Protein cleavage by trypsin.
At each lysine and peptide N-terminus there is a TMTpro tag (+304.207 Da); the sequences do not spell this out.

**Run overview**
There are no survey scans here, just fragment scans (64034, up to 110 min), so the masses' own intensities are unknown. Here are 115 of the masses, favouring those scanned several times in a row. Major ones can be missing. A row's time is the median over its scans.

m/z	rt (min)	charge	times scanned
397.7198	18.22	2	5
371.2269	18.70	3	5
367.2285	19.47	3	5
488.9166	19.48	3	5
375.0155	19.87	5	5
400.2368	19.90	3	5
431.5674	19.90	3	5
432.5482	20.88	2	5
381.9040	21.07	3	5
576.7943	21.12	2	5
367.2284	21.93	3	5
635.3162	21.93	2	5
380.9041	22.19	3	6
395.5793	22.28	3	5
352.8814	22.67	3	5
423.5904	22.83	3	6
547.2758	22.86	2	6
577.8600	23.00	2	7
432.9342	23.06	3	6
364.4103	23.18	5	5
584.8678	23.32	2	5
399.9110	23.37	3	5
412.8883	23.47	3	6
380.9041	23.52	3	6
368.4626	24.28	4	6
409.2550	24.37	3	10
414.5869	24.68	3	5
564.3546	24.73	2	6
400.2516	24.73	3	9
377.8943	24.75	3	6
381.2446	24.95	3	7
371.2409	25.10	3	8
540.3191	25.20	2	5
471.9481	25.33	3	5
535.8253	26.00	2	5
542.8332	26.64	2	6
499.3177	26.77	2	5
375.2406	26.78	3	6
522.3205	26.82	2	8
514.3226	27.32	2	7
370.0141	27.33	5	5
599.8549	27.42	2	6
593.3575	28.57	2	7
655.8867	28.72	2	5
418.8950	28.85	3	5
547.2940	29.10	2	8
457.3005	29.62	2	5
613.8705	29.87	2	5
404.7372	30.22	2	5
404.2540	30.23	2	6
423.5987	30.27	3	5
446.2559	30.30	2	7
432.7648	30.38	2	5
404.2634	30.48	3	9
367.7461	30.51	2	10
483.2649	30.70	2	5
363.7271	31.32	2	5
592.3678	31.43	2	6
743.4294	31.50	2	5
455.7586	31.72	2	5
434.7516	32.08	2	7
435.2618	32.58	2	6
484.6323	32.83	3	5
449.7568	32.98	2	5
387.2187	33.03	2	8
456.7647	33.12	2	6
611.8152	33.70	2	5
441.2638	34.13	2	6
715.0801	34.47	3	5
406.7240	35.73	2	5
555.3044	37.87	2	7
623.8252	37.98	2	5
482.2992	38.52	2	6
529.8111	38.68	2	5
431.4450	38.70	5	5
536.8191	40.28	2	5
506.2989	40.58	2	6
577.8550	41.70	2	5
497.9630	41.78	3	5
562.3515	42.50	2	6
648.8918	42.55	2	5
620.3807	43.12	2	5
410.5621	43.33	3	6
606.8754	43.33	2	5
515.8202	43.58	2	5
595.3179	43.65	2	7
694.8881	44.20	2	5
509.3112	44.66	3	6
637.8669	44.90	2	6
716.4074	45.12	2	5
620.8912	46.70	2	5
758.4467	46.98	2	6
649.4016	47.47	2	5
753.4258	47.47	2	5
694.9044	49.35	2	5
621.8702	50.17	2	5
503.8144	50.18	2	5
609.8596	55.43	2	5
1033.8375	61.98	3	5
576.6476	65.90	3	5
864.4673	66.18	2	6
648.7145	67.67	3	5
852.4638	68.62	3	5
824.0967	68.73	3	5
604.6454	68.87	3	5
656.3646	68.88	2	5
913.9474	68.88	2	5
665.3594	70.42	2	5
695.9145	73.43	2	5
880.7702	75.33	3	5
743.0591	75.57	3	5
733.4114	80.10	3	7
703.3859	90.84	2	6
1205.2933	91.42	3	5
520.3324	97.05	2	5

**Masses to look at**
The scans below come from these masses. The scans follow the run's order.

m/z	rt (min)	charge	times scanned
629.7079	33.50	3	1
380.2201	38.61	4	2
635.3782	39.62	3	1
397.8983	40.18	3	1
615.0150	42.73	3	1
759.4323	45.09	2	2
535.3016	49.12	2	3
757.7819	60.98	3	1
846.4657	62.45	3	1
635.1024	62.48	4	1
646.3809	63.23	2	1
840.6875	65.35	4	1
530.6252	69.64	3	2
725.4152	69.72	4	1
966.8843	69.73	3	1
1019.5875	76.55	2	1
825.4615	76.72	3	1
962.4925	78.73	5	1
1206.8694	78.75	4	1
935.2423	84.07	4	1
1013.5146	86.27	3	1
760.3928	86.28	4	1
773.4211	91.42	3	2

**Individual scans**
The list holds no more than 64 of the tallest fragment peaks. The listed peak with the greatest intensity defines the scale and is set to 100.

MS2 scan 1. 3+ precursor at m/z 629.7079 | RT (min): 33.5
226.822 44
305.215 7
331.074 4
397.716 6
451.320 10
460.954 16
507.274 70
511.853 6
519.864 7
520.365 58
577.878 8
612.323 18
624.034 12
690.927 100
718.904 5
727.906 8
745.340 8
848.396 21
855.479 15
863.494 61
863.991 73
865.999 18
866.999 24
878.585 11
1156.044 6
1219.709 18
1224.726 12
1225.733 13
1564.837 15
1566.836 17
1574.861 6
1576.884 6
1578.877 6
Candidates:
1. SDPEDKRK [0.75]
Interpreted peaks:
ion	m/z
whole tag	305.215
y1	451.320
y6(3+)	460.954
b2	507.274
y3-NH3(2+)	511.853
y3(2+)	520.365
y4(2+)	577.878
parent-NH3(3+)	624.034
y6(2+)	690.927
b7(2+)	718.904
b5	848.396

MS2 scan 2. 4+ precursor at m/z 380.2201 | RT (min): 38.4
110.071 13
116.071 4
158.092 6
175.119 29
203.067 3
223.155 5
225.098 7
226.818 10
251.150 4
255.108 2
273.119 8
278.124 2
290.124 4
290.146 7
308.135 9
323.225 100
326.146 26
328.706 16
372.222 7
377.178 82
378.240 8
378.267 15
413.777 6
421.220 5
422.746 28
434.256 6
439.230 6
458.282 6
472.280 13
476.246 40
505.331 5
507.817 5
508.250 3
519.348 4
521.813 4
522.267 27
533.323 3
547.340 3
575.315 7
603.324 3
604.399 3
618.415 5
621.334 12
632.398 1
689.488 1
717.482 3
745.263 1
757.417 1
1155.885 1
Candidates:
1. TSHITVVVSDR [0.99]
Interpreted peaks:
ion	m/z
immonium H	110.071
y1-NH3	158.092
y1	175.119
int SD	203.067
int HI-CO	223.155
int SH	225.098
int HI	251.150
y2-NH3	273.119
y2	290.146
b4(2+)	372.222
y3	377.178
a1	378.267
b5(2+)	422.746
int SHIT	439.230
b6(2+)	472.280
y4	476.246
b7(2+)	521.813
y5	575.315
y7-H2O	757.417

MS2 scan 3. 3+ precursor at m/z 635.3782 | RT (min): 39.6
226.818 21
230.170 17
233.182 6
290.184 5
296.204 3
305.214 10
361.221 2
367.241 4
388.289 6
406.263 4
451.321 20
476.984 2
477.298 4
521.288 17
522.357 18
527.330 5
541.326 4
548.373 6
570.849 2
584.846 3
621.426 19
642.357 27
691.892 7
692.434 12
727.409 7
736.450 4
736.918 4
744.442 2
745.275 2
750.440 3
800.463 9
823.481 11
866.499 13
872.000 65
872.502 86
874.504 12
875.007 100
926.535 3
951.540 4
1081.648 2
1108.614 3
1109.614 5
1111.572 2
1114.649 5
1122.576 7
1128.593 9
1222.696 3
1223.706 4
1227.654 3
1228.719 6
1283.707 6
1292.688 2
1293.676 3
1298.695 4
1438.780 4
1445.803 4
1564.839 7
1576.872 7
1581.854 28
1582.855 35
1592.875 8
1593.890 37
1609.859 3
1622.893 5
Candidates:
1. TDKQSDVAK [0.99]
Interpreted peaks:
ion	m/z
whole tag	305.214
b1	406.263
y1	451.321
b3(2+)	477.298
b2	521.288
y2	522.357
b4(2+)	541.326
b5(2+)	584.846
y3	621.426
b6(2+)	642.357
b7(2+)	691.892
b8(2+)	727.409
y4	736.450
y5	823.481
y6	951.540
b4	1081.648
b6	1283.707

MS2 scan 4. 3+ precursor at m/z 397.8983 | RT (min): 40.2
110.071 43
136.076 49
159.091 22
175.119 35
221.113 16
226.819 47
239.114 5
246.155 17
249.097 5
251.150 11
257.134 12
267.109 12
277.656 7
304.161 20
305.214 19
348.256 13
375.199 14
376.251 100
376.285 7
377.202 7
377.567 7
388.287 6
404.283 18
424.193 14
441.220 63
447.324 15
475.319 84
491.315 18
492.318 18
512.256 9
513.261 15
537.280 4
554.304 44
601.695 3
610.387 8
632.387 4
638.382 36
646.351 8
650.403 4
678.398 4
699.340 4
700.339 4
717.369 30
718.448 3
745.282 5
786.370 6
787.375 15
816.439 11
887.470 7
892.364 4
Candidates:
1. AVYLHQ(+0.98)R [0.99]
Interpreted peaks:
ion	m/z
immonium H	110.071
immonium Y	136.076
y1	175.119
y3(2+)	221.113
int HQ(+0.98)-CO	239.114
int LH	251.150
int HQ(+0.98)	267.109
y4(2+)	277.656
y2	304.161
whole tag	305.214
a1	348.256
b1	376.251
y3-NH3	424.193
y3	441.220
a2	447.324
b2	475.319
y4-NH3	537.280
y4	554.304
a3	610.387
b3	638.382
y5-NH3	700.339
y5	717.369
y6	816.439

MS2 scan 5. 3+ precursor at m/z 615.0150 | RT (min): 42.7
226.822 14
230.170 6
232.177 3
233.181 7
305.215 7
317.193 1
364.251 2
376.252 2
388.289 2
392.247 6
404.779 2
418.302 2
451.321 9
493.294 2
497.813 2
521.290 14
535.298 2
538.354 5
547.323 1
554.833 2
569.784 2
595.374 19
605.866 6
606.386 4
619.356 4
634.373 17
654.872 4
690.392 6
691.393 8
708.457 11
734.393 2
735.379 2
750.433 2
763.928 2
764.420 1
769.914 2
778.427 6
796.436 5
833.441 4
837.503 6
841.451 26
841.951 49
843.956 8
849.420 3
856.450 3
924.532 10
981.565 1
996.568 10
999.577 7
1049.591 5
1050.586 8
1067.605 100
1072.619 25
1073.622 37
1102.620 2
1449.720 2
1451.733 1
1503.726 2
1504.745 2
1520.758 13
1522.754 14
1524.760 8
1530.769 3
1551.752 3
Candidates:
1. AKGENEAAFAAR [0.90]
Interpreted peaks:
ion	m/z
whole tag	305.215
y3	317.193
b1	376.252
b2(2+)	404.779
b4(2+)	497.813
y5	535.298
b5(2+)	554.833
b6(2+)	619.356
b7(2+)	654.872
b8(2+)	690.392
y11(2+)	734.393
y7	735.379
b9(2+)	763.928
y8	849.420

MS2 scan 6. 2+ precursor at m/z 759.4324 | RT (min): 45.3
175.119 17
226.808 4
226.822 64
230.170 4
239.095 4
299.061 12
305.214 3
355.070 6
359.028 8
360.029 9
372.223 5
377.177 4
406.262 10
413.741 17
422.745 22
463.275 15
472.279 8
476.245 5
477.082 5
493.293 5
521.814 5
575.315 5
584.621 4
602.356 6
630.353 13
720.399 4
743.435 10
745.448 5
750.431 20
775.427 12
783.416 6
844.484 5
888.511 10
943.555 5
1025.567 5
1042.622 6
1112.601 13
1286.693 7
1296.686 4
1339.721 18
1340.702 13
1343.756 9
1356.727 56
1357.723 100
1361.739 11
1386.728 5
Same neutral mass as scan 2, at another charge, but 7 min later. Shared peaks include scan 2's b5(2+), b6(2+), b7(2+), y1, y3, y4 and y5.
Candidates:
1. TSHITVVVSDR [0.99]
Interpreted peaks:
ion	m/z
y1	175.119
whole tag	305.214
y3	377.177
b1	406.262
b5-H2O(2+)	413.741
b5(2+)	422.745
b6-H2O(2+)	463.275
b6(2+)	472.279
y4	476.245
b2	493.293
b7(2+)	521.814
y5	575.315
a3	602.356
b3	630.353
b4	743.435
parent-H2O(2+)	750.431
y7	775.427
b5	844.484
y8	888.511
b6	943.555
y9	1025.567
b7	1042.622
y10	1112.601
b10	1343.756

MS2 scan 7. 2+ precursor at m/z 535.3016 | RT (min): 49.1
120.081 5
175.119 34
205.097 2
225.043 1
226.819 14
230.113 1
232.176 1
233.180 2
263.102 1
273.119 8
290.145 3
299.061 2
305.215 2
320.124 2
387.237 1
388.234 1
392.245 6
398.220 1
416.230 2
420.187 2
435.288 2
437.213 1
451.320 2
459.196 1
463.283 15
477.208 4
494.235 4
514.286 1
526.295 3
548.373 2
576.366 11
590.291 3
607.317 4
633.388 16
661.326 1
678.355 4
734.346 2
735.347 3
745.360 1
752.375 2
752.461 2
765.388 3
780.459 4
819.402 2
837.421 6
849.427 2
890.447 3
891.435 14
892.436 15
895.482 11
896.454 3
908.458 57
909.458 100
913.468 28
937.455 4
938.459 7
Candidates:
1. SAIGFDR [0.99]
Interpreted peaks:
ion	m/z
immonium F	120.081
y1	175.119
y2-NH3	273.119
y2	290.145
whole tag	305.215
int GFD	320.124
b1	392.245
y3-NH3	420.187
a2	435.288
y3	437.213
b2	463.283
y4-NH3	477.208
y4	494.235
parent-H2O(2+)	526.295
a3	548.373
b3	576.366
y5-NH3	590.291
y5	607.317
b4	633.388
y6-NH3	661.326
y6	678.355
a5	752.461
b5	780.459
b6	895.482

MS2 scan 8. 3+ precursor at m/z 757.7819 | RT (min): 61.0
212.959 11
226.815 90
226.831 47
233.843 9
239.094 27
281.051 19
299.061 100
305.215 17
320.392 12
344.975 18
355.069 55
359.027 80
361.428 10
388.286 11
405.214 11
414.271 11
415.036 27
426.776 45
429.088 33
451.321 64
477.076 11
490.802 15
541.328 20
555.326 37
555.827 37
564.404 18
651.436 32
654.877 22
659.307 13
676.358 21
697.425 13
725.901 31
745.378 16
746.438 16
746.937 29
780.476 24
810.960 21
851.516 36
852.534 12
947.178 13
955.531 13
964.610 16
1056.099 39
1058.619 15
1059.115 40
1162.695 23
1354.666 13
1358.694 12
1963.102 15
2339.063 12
Candidates:
1. KDQEPTLAESLK [0.99]
Interpreted peaks:
ion	m/z
whole tag	305.215
b2(2+)	426.776
y1	451.321
b3(2+)	490.802
b4(2+)	555.326
b4(2+)+i	555.827
y2	564.404
y3	651.436
b8(2+)	746.438
y4	780.476
b9(2+)	810.960
y5	851.516
y6	964.610
y8	1162.695

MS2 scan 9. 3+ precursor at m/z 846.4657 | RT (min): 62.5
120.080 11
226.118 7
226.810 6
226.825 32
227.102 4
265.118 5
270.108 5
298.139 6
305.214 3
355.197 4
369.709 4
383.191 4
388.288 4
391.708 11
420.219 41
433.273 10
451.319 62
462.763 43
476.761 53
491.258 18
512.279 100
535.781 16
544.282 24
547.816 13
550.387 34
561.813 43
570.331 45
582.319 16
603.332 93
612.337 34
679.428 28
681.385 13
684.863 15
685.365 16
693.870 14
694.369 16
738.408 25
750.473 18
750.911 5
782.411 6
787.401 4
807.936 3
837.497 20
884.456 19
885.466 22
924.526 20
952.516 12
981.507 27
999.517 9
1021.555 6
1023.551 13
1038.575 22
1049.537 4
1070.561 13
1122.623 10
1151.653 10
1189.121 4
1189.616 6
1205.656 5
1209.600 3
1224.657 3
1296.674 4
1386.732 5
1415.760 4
Candidates:
1. QHPDGIAVTYINSSAEVK [0.99]
Interpreted peaks:
ion	m/z
int TY	265.118
int PDG	270.108
whole tag	305.214
b4-NH3(2+)	383.191
b4(2+)	391.708
b5(2+)	420.219
b1	433.273
y1	451.319
b6(2+)	476.761
b7(2+)	512.279
y2	550.387
b8(2+)	561.813
b2	570.331
b9-H2O(2+)	603.332
b9(2+)	612.337
y3	679.428
b10-H2O(2+)	684.863
b10-H2O(2+)+i	685.365
b10(2+)	693.870
b10(2+)+i	694.369
y4	750.473
b4	782.411
y5	837.497
b14-H2O(2+)	885.466
y6	924.526
b6	952.516
y7-NH3	1021.555
b7	1023.551
y7	1038.575
b8	1122.623
y8	1151.653
b9-H2O	1205.656
b10	1386.732
y10	1415.760

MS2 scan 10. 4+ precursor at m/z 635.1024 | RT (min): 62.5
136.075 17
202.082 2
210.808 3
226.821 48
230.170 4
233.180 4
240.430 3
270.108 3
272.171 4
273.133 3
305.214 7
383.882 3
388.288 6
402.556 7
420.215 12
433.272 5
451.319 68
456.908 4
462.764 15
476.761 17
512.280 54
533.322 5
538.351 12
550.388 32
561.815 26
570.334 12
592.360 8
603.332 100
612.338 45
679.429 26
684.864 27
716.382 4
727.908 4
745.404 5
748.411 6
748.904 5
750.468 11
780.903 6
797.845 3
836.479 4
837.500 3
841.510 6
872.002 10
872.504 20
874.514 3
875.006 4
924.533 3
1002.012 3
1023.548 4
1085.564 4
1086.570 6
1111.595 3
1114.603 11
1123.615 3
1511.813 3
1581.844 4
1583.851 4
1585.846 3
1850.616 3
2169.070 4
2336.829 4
Same neutral mass as scan 9, in a different charge state and at about the same time. Shared peaks include scan 9's b8(2+), b9(2+), y1, y2, y3, y4, y5 and y6.
Candidates:
1. QHPDGIAVTYINSSAEVK [0.99]
Interpreted peaks:
ion	m/z
immonium Y	136.075
int NS	202.082
int PDG	270.108
whole tag	305.214
b5(2+)	420.215
b1	433.272
y1	451.319
y6(2+)	462.764
b6(2+)	476.761
b7(2+)	512.280
y2	550.388
b8(2+)	561.815
b2	570.334
b9-H2O(2+)	603.332
b9(2+)	612.338
y3	679.429
b10-H2O(2+)	684.864
y4	750.468
y5	837.500
y6	924.533
b7	1023.548

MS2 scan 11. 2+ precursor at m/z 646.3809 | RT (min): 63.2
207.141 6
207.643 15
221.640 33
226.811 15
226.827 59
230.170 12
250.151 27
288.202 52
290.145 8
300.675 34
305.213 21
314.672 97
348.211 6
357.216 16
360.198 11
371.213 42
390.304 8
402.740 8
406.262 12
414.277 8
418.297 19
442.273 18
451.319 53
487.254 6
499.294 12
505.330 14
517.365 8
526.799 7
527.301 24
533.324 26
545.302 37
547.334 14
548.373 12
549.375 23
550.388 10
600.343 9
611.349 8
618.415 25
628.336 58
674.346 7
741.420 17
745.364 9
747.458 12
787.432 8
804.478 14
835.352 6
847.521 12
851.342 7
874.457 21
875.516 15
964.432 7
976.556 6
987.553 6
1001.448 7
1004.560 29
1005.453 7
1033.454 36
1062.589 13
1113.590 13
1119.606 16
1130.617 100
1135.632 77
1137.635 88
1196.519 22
Candidates:
1. LSIEGAEIR [0.99]
Interpreted peaks:
ion	m/z
y2	288.202
whole tag	305.213
a1	390.304
b1	418.297
b2	505.330
y5	545.302
b3	618.415
y6	674.346
b4	747.458
y7	787.432
b5	804.478
a6	847.521
y8	874.457
b6	875.516
b7	1004.560

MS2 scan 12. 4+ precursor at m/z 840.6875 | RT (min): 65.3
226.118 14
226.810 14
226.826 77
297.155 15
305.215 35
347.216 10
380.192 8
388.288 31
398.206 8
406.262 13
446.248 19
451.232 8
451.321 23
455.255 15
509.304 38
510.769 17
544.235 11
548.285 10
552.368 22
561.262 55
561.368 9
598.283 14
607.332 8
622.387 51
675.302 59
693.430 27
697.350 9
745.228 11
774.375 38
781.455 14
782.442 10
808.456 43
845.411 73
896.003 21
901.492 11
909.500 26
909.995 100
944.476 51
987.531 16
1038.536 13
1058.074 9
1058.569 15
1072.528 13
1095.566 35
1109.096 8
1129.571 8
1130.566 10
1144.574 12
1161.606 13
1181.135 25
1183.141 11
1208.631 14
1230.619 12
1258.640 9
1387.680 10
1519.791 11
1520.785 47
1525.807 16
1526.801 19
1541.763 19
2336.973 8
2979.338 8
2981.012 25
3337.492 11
Candidates:
1. GFIADTEGYQKPAGATAQ(+0.98)VAVNPSSDR [0.65]
Interpreted peaks:
ion	m/z
int PAG	226.118
int PAGA	297.155
whole tag	305.215
int VNPS	398.206
b2	509.304
y5-NH3	544.235
y5	561.262
int QK	561.368
b3	622.387
y6	675.302
b4	693.430
y7	774.375
int GYQK	781.455
b5	808.456
y8	845.411
b11-NH3(2+)	901.492
b6	909.500
b11(2+)	909.995
y9	944.476
y17(2+)	987.531
b7	1038.536
b15(2+)	1058.074
b15(2+)+i	1058.569
b8	1095.566
y11	1144.574
y20(2+)	1161.606
b18(2+)	1208.631
b9	1258.640
b25-H2O(2+)	1526.801
y16	1541.763

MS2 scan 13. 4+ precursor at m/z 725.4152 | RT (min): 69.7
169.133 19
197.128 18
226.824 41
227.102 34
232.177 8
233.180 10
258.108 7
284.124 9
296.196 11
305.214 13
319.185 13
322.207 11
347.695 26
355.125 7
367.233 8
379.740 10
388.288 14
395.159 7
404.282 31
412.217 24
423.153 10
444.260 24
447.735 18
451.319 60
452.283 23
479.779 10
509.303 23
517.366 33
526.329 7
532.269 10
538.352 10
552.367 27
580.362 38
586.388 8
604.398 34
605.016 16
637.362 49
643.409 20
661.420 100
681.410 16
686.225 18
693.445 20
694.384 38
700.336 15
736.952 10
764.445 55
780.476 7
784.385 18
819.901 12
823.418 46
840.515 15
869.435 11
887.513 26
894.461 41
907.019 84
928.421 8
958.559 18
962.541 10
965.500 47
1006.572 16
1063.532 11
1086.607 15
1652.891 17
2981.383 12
Candidates:
1. VLSGPQ(+0.98)AQPAGDKAEFIEK [0.99]
Interpreted peaks:
ion	m/z
int GPQ(+0.98)	284.124
whole tag	305.214
b1	404.282
y1	451.319
b2	517.366
y2	580.362
b3-H2O	586.388
b3	604.398
y11(3+)	605.016
b4-H2O	643.409
b4	661.420
y3	693.445
y7(2+)	736.952
y4	840.515
b6	887.513
y11(2+)	907.019
b7	958.559
y12-NH3(2+)	962.541
y13(2+)	1006.572
b8	1086.607

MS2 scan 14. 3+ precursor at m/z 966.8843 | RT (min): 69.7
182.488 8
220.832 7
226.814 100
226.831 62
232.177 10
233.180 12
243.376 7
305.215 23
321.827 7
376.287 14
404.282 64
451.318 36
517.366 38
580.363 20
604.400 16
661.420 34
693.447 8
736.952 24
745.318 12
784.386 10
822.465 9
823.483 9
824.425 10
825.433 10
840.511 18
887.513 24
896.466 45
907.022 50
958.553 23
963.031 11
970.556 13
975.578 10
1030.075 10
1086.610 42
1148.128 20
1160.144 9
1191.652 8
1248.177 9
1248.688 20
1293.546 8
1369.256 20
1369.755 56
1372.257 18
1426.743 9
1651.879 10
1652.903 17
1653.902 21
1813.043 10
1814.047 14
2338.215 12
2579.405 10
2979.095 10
The same neutral mass as scan 13, at another charge and at about the same time. Shared peaks include that scan's b7, b8, y1, y2, y3, y4, y7(2+) and y11(2+).
Candidates:
1. VLSGPQ(+0.98)AQPAGDKAEFIEK [0.98]
Interpreted peaks:
ion	m/z
whole tag	305.215
a1	376.287
b1	404.282
y1	451.318
b2	517.366
y2	580.363
b3	604.400
b4	661.420
y3	693.447
y7(2+)	736.952
y4-NH3	823.483
y4	840.511
b6	887.513
y11(2+)	907.022
b7	958.553
b15(2+)	1030.075
b8	1086.610
y16(2+)	1148.128
b17(2+)	1160.144
y17(2+)	1191.652
y18(2+)	1248.177
y18(2+)+i	1248.688
b12	1426.743
y11	1813.043
y11+i	1814.047

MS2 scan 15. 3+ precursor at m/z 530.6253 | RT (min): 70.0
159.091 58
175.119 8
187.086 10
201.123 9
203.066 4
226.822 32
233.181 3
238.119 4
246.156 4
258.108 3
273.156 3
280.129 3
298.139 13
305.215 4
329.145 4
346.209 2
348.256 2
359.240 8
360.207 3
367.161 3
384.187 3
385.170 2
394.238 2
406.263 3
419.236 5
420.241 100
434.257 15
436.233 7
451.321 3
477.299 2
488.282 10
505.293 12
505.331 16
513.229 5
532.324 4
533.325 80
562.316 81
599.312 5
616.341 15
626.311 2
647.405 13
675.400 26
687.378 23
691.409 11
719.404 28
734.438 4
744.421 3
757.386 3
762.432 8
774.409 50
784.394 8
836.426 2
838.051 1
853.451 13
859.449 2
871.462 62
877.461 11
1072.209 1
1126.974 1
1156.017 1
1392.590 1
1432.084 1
Candidates:
1. DIWPSAQEIAR [0.99]
Interpreted peaks:
ion	m/z
immonium W	159.091
y1	175.119
y2	246.156
int QE	258.108
whole tag	305.215
int AQE	329.145
y3	359.240
int PSAQ	384.187
b1	420.241
y8(2+)	436.233
y4	488.282
a2	505.331
int PSAQE	513.229
b2	533.325
y5-NH3	599.312
y5	616.341
int PSAQEI	626.311
y6	687.378
a3	691.409
b3	719.404
y7-NH3	757.386
y7	774.409
y8-H2O	853.451
y8	871.462

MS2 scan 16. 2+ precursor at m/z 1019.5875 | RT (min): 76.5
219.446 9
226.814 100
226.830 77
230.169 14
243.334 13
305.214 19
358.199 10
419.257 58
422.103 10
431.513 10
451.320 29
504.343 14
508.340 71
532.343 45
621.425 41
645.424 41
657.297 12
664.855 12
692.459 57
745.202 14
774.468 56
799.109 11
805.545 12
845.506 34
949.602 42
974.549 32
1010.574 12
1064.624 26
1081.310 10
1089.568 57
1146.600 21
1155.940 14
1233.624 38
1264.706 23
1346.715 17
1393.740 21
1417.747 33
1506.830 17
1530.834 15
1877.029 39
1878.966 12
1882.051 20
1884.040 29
Candidates:
1. NILEAEDGSIALGK [0.99]
Interpreted peaks:
ion	m/z
whole tag	305.214
b1	419.257
y1	451.320
a2	504.343
y2	508.340
b2	532.343
y3	621.425
b3	645.424
y4	692.459
b4	774.468
y5	805.545
b5	845.506
y7	949.602
b6	974.549
parent-H2O(2+)	1010.574
y8	1064.624
b7	1089.568
b8	1146.600
b9	1233.624
y10	1264.706
b10	1346.715
y11	1393.740
b11	1417.747
y12	1506.830
b12	1530.834

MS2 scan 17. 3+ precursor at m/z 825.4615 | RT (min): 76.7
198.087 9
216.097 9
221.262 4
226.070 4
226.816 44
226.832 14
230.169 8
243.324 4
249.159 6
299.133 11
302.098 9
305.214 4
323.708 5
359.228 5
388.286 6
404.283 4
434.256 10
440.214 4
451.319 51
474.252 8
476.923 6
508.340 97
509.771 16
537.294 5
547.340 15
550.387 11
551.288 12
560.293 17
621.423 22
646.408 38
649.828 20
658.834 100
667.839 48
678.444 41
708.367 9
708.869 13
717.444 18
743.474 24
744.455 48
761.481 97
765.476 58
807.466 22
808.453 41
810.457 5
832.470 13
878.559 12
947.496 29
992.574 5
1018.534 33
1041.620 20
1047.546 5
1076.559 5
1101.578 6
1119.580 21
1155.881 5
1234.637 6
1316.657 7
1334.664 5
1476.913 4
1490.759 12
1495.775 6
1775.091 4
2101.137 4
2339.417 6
Candidates:
1. ELVADDATNTVYISGIGK [0.99]
Interpreted peaks:
ion	m/z
int TN-H2O	198.087
int TN	216.097
int ADD	302.098
whole tag	305.214
b1	434.256
y1	451.319
y2	508.340
b2	547.340
y3	621.423
b3	646.408
y4	678.444
b4	717.444
y5	765.476
b5	832.470
y6	878.559
b6	947.496
b7	1018.534
y7	1041.620
b8-H2O	1101.578
b8	1119.580
b10-H2O	1316.657
b10	1334.664

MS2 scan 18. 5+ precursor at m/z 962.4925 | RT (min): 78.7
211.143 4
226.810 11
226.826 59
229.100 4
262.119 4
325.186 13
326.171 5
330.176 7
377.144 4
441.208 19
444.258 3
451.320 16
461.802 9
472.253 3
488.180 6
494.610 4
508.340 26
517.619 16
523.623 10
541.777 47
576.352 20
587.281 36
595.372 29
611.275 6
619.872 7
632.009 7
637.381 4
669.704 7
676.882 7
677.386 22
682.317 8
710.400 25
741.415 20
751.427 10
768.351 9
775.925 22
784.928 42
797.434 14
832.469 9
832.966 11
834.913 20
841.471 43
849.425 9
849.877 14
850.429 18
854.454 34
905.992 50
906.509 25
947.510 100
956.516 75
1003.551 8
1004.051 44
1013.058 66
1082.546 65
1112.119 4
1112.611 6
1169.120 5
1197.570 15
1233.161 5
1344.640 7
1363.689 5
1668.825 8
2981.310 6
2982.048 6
Candidates:
1. GKQTQSDQSIETLPTGGQSTAIDSTPLNFDPMGSDSGK [0.99]
Interpreted peaks:
ion	m/z
int LP	211.143
int PM	229.100
int NF	262.119
int PLN	325.186
int NFD	377.144
int PTGGQ	441.208
y1	451.320
b3(2+)	461.802
int PLNF	472.253
int PMGSD	488.180
y2	508.340
y8(2+)	541.777
b5(2+)	576.352
int PLNFD	587.281
y3	595.372
b6(2+)	619.872
b7(2+)	677.386
y4	710.400
b8(2+)	741.415
b9-H2O(2+)	775.925
b9(2+)	784.928
y5	797.434
b10-H2O(2+)	832.469
b10-NH3(2+)	832.966
y13(2+)	834.913
b10(2+)	841.471
y6	854.454
b11(2+)	905.992
b12-H2O(2+)	947.510
b12(2+)	956.516
b13-H2O(2+)	1004.051
b13(2+)	1013.058
y8	1082.546
b15(2+)	1112.119
b17(2+)	1169.120
y9	1197.570
b18(2+)	1233.161
y10	1344.640
y13	1668.825

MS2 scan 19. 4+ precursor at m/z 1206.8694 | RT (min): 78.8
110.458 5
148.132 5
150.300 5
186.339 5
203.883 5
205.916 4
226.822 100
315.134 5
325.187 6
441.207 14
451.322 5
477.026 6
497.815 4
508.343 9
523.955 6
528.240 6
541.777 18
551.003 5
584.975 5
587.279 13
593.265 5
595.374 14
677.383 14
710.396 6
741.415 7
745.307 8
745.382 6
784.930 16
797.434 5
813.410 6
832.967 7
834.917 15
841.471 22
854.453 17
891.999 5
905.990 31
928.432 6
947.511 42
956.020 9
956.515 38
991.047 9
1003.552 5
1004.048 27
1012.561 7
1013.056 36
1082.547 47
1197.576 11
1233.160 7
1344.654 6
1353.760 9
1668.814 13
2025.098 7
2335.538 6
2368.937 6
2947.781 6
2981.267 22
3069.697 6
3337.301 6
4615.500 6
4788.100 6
Compared with scan 18, the neutral mass is about 16.02 Da heavier. Recurring here: that scan's y5, y6, y8, y8(2+), y9, y10, y13 and y13(2+).
Candidates:
1. GKQTQSDQSIETLP(+15.99)TGGQSTAIDSTPLNFDPMGSDSGK [0.85]
2. GKQTQSDQSIETLPTGGQSTAIDSTP(+15.99)LNFDPMGSDSGK [0.05]
The doubt is over which residue is modified.
Interpreted peaks for the first candidate:
ion	m/z
int PLN	325.187
y1	451.322
y2	508.343
y8(2+)	541.777
int PLNFD	587.279
y3	595.374
b7(2+)	677.383
y4	710.396
b8(2+)	741.415
b9(2+)	784.930
y5	797.434
b10-NH3(2+)	832.967
y13(2+)	834.917
b10(2+)	841.471
y6	854.453
b11(2+)	905.990
b12-H2O(2+)	947.511
b12(2+)	956.515
b13-H2O(2+)	1004.048
b13(2+)	1013.056
y8	1082.547
y9	1197.576
y10	1344.654
b7	1353.760
y13	1668.814
b13	2025.098

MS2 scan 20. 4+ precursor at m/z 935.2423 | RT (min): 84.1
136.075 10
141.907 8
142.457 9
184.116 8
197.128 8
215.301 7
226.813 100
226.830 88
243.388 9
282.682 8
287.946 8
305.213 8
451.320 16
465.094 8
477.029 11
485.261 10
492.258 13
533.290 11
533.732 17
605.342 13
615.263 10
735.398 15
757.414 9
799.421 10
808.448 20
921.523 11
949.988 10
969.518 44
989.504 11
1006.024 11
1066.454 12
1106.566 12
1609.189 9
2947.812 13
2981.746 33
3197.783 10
Candidates:
1. VSEHPEILPYQGQDIIFSDGTSVLGADNK [0.90]
Interpreted peaks:
ion	m/z
immonium Y	136.075
whole tag	305.213
y1	451.320
b6(2+)	492.258
b8(2+)	605.342
b10(2+)	735.398
b4	757.414
b11(2+)	799.421
y5	808.448
y6	921.523
y16-H2O(2+)	969.518
b15(2+)	1006.024

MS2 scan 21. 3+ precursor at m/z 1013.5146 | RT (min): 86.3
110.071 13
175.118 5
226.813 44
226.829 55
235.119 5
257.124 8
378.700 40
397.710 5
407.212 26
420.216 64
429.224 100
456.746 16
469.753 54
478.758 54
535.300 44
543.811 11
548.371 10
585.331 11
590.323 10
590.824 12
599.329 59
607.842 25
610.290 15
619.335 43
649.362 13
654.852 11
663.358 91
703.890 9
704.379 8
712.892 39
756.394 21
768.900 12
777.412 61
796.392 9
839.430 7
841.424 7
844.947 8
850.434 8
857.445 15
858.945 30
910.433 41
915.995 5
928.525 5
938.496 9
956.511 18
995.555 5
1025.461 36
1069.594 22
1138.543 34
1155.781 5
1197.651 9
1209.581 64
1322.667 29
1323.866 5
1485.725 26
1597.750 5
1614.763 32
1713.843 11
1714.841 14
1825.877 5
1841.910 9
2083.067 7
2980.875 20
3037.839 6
Candidates:
1. DAQHTVLQQVEYLALDNSVTGYNR [0.90]
Interpreted peaks:
ion	m/z
immonium H	110.071
y1	175.118
int QQ	257.124
b4(2+)	378.700
b5-H2O(2+)	420.216
b5(2+)	429.224
b6-H2O(2+)	469.753
b6(2+)	478.758
b7(2+)	535.300
b8-H2O(2+)	590.323
b8-H2O(2+)+i	590.824
b8(2+)	599.329
y5	610.290
b3	619.335
b9(2+)	663.358
b10-H2O(2+)	703.890
b10-NH3(2+)	704.379
b10(2+)	712.892
b4	756.394
b11-NH3(2+)	768.900
b11(2+)	777.412
y7	796.392
b5-H2O	839.430
b12-NH3(2+)	850.434
b5	857.445
b12(2+)	858.945
y8	910.433
b6-H2O	938.496
b6	956.511
y9	1025.461
b7	1069.594
y10	1138.543
b8	1197.651
y11	1209.581
y12	1322.667
y13	1485.725
y14-NH3	1597.750
y14	1614.763
y15	1713.843
y15+i	1714.841
y16	1841.910

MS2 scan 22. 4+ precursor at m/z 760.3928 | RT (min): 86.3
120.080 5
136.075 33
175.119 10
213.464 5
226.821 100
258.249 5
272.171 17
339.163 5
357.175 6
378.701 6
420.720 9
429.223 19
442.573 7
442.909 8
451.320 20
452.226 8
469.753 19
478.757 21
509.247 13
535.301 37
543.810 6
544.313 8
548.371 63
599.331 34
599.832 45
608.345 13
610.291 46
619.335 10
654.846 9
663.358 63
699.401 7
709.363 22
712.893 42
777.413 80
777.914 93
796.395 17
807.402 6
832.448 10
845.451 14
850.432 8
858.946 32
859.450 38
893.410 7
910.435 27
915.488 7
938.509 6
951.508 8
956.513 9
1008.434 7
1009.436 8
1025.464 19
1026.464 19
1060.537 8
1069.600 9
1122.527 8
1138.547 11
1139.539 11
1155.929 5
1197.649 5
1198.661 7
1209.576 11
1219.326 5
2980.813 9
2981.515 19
The same neutral mass as scan 21, at another charge and at about the same time. Recurring here: scan 21's b12(2+), y1, y5, y7, y8, y9, y10 and y11.
Candidates:
1. DAQHTVLQQVEYLALDNSVTGYNR [0.99]
Interpreted peaks:
ion	m/z
immonium Y	136.075
y1	175.119
int QVE-H2O	339.163
int QVE	357.175
b4(2+)	378.701
b5(2+)	429.223
y3	452.226
b6-H2O(2+)	469.753
b6(2+)	478.757
y4	509.247
b7(2+)	535.301
b8(2+)	599.331
b8(2+)+i	599.832
y5	610.291
b3	619.335
b9-NH3(2+)	654.846
b9(2+)	663.358
y6	709.363
b10(2+)	712.893
b11(2+)	777.413
b11(2+)+i	777.914
y7	796.395
y21(3+)	807.402
b12-NH3(2+)	850.432
b12(2+)	858.946
b12(2+)+i	859.450
y8-NH3	893.410
y8	910.435
b13(2+)	915.488
b6-H2O	938.509
b6	956.513
y9-NH3	1008.434
y9-NH3+i	1009.436
y9	1025.464
y9+i	1026.464
b7	1069.600
y10	1138.547
b8	1197.649
b8+i	1198.661
y11	1209.576

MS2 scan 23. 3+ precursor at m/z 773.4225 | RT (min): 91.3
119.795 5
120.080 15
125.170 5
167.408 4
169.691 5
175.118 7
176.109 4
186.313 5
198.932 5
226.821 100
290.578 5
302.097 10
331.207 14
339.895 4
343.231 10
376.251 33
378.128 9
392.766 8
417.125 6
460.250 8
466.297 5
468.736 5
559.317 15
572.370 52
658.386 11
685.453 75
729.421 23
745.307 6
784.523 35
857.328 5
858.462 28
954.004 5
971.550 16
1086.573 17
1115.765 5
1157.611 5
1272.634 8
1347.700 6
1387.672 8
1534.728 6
Candidates:
1. APVIVFDDADIEAVVEGVR [0.99]
Interpreted peaks:
ion	m/z
immonium F	120.080
y1	175.118
int DDA	302.097
y3	331.207
b1	376.251
int FDD	378.128
int DDAD	417.125
y4	460.250
y5	559.317
b3	572.370
y6	658.386
b4	685.453
y7	729.421
b5	784.523
y8	858.462
y9	971.550
y10	1086.573
y11	1157.611
y12	1272.634
b10	1347.700
y13	1387.672
y14	1534.728

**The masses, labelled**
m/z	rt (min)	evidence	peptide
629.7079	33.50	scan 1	SDPEDKRK (uncertain)
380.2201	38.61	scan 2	TSHITVVVSDR
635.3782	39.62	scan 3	TDKQSDVAK
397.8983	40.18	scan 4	AVYLHQ(+0.98)R
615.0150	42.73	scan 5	AKGENEAAFAAR
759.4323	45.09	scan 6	TSHITVVVSDR
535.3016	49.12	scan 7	SAIGFDR
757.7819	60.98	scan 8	KDQEPTLAESLK
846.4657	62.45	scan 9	QHPDGIAVTYINSSAEVK
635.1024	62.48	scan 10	QHPDGIAVTYINSSAEVK
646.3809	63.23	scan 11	LSIEGAEIR
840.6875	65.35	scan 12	GFIADTEGYQKPAGATAQ(+0.98)VAVNPSSDR (uncertain)
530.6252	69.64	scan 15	DIWPSAQEIAR
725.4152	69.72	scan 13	VLSGPQ(+0.98)AQPAGDKAEFIEK
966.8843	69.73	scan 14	VLSGPQ(+0.98)AQPAGDKAEFIEK
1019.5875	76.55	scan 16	NILEAEDGSIALGK
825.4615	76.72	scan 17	ELVADDATNTVYISGIGK
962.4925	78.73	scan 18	GKQTQSDQSIETLPTGGQSTAIDSTPLNFDPMGSDSGK
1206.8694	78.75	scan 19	GKQTQSDQSIETLP(+15.99)TGGQSTAIDSTPLNFDPMGSDSGK (site uncertain)
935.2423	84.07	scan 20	VSEHPEILPYQGQDIIFSDGTSVLGADNK
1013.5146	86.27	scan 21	DAQHTVLQQVEYLALDNSVTGYNR
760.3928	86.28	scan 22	DAQHTVLQQVEYLALDNSVTGYNR
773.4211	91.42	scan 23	APVIVFDDADIEAVVEGVR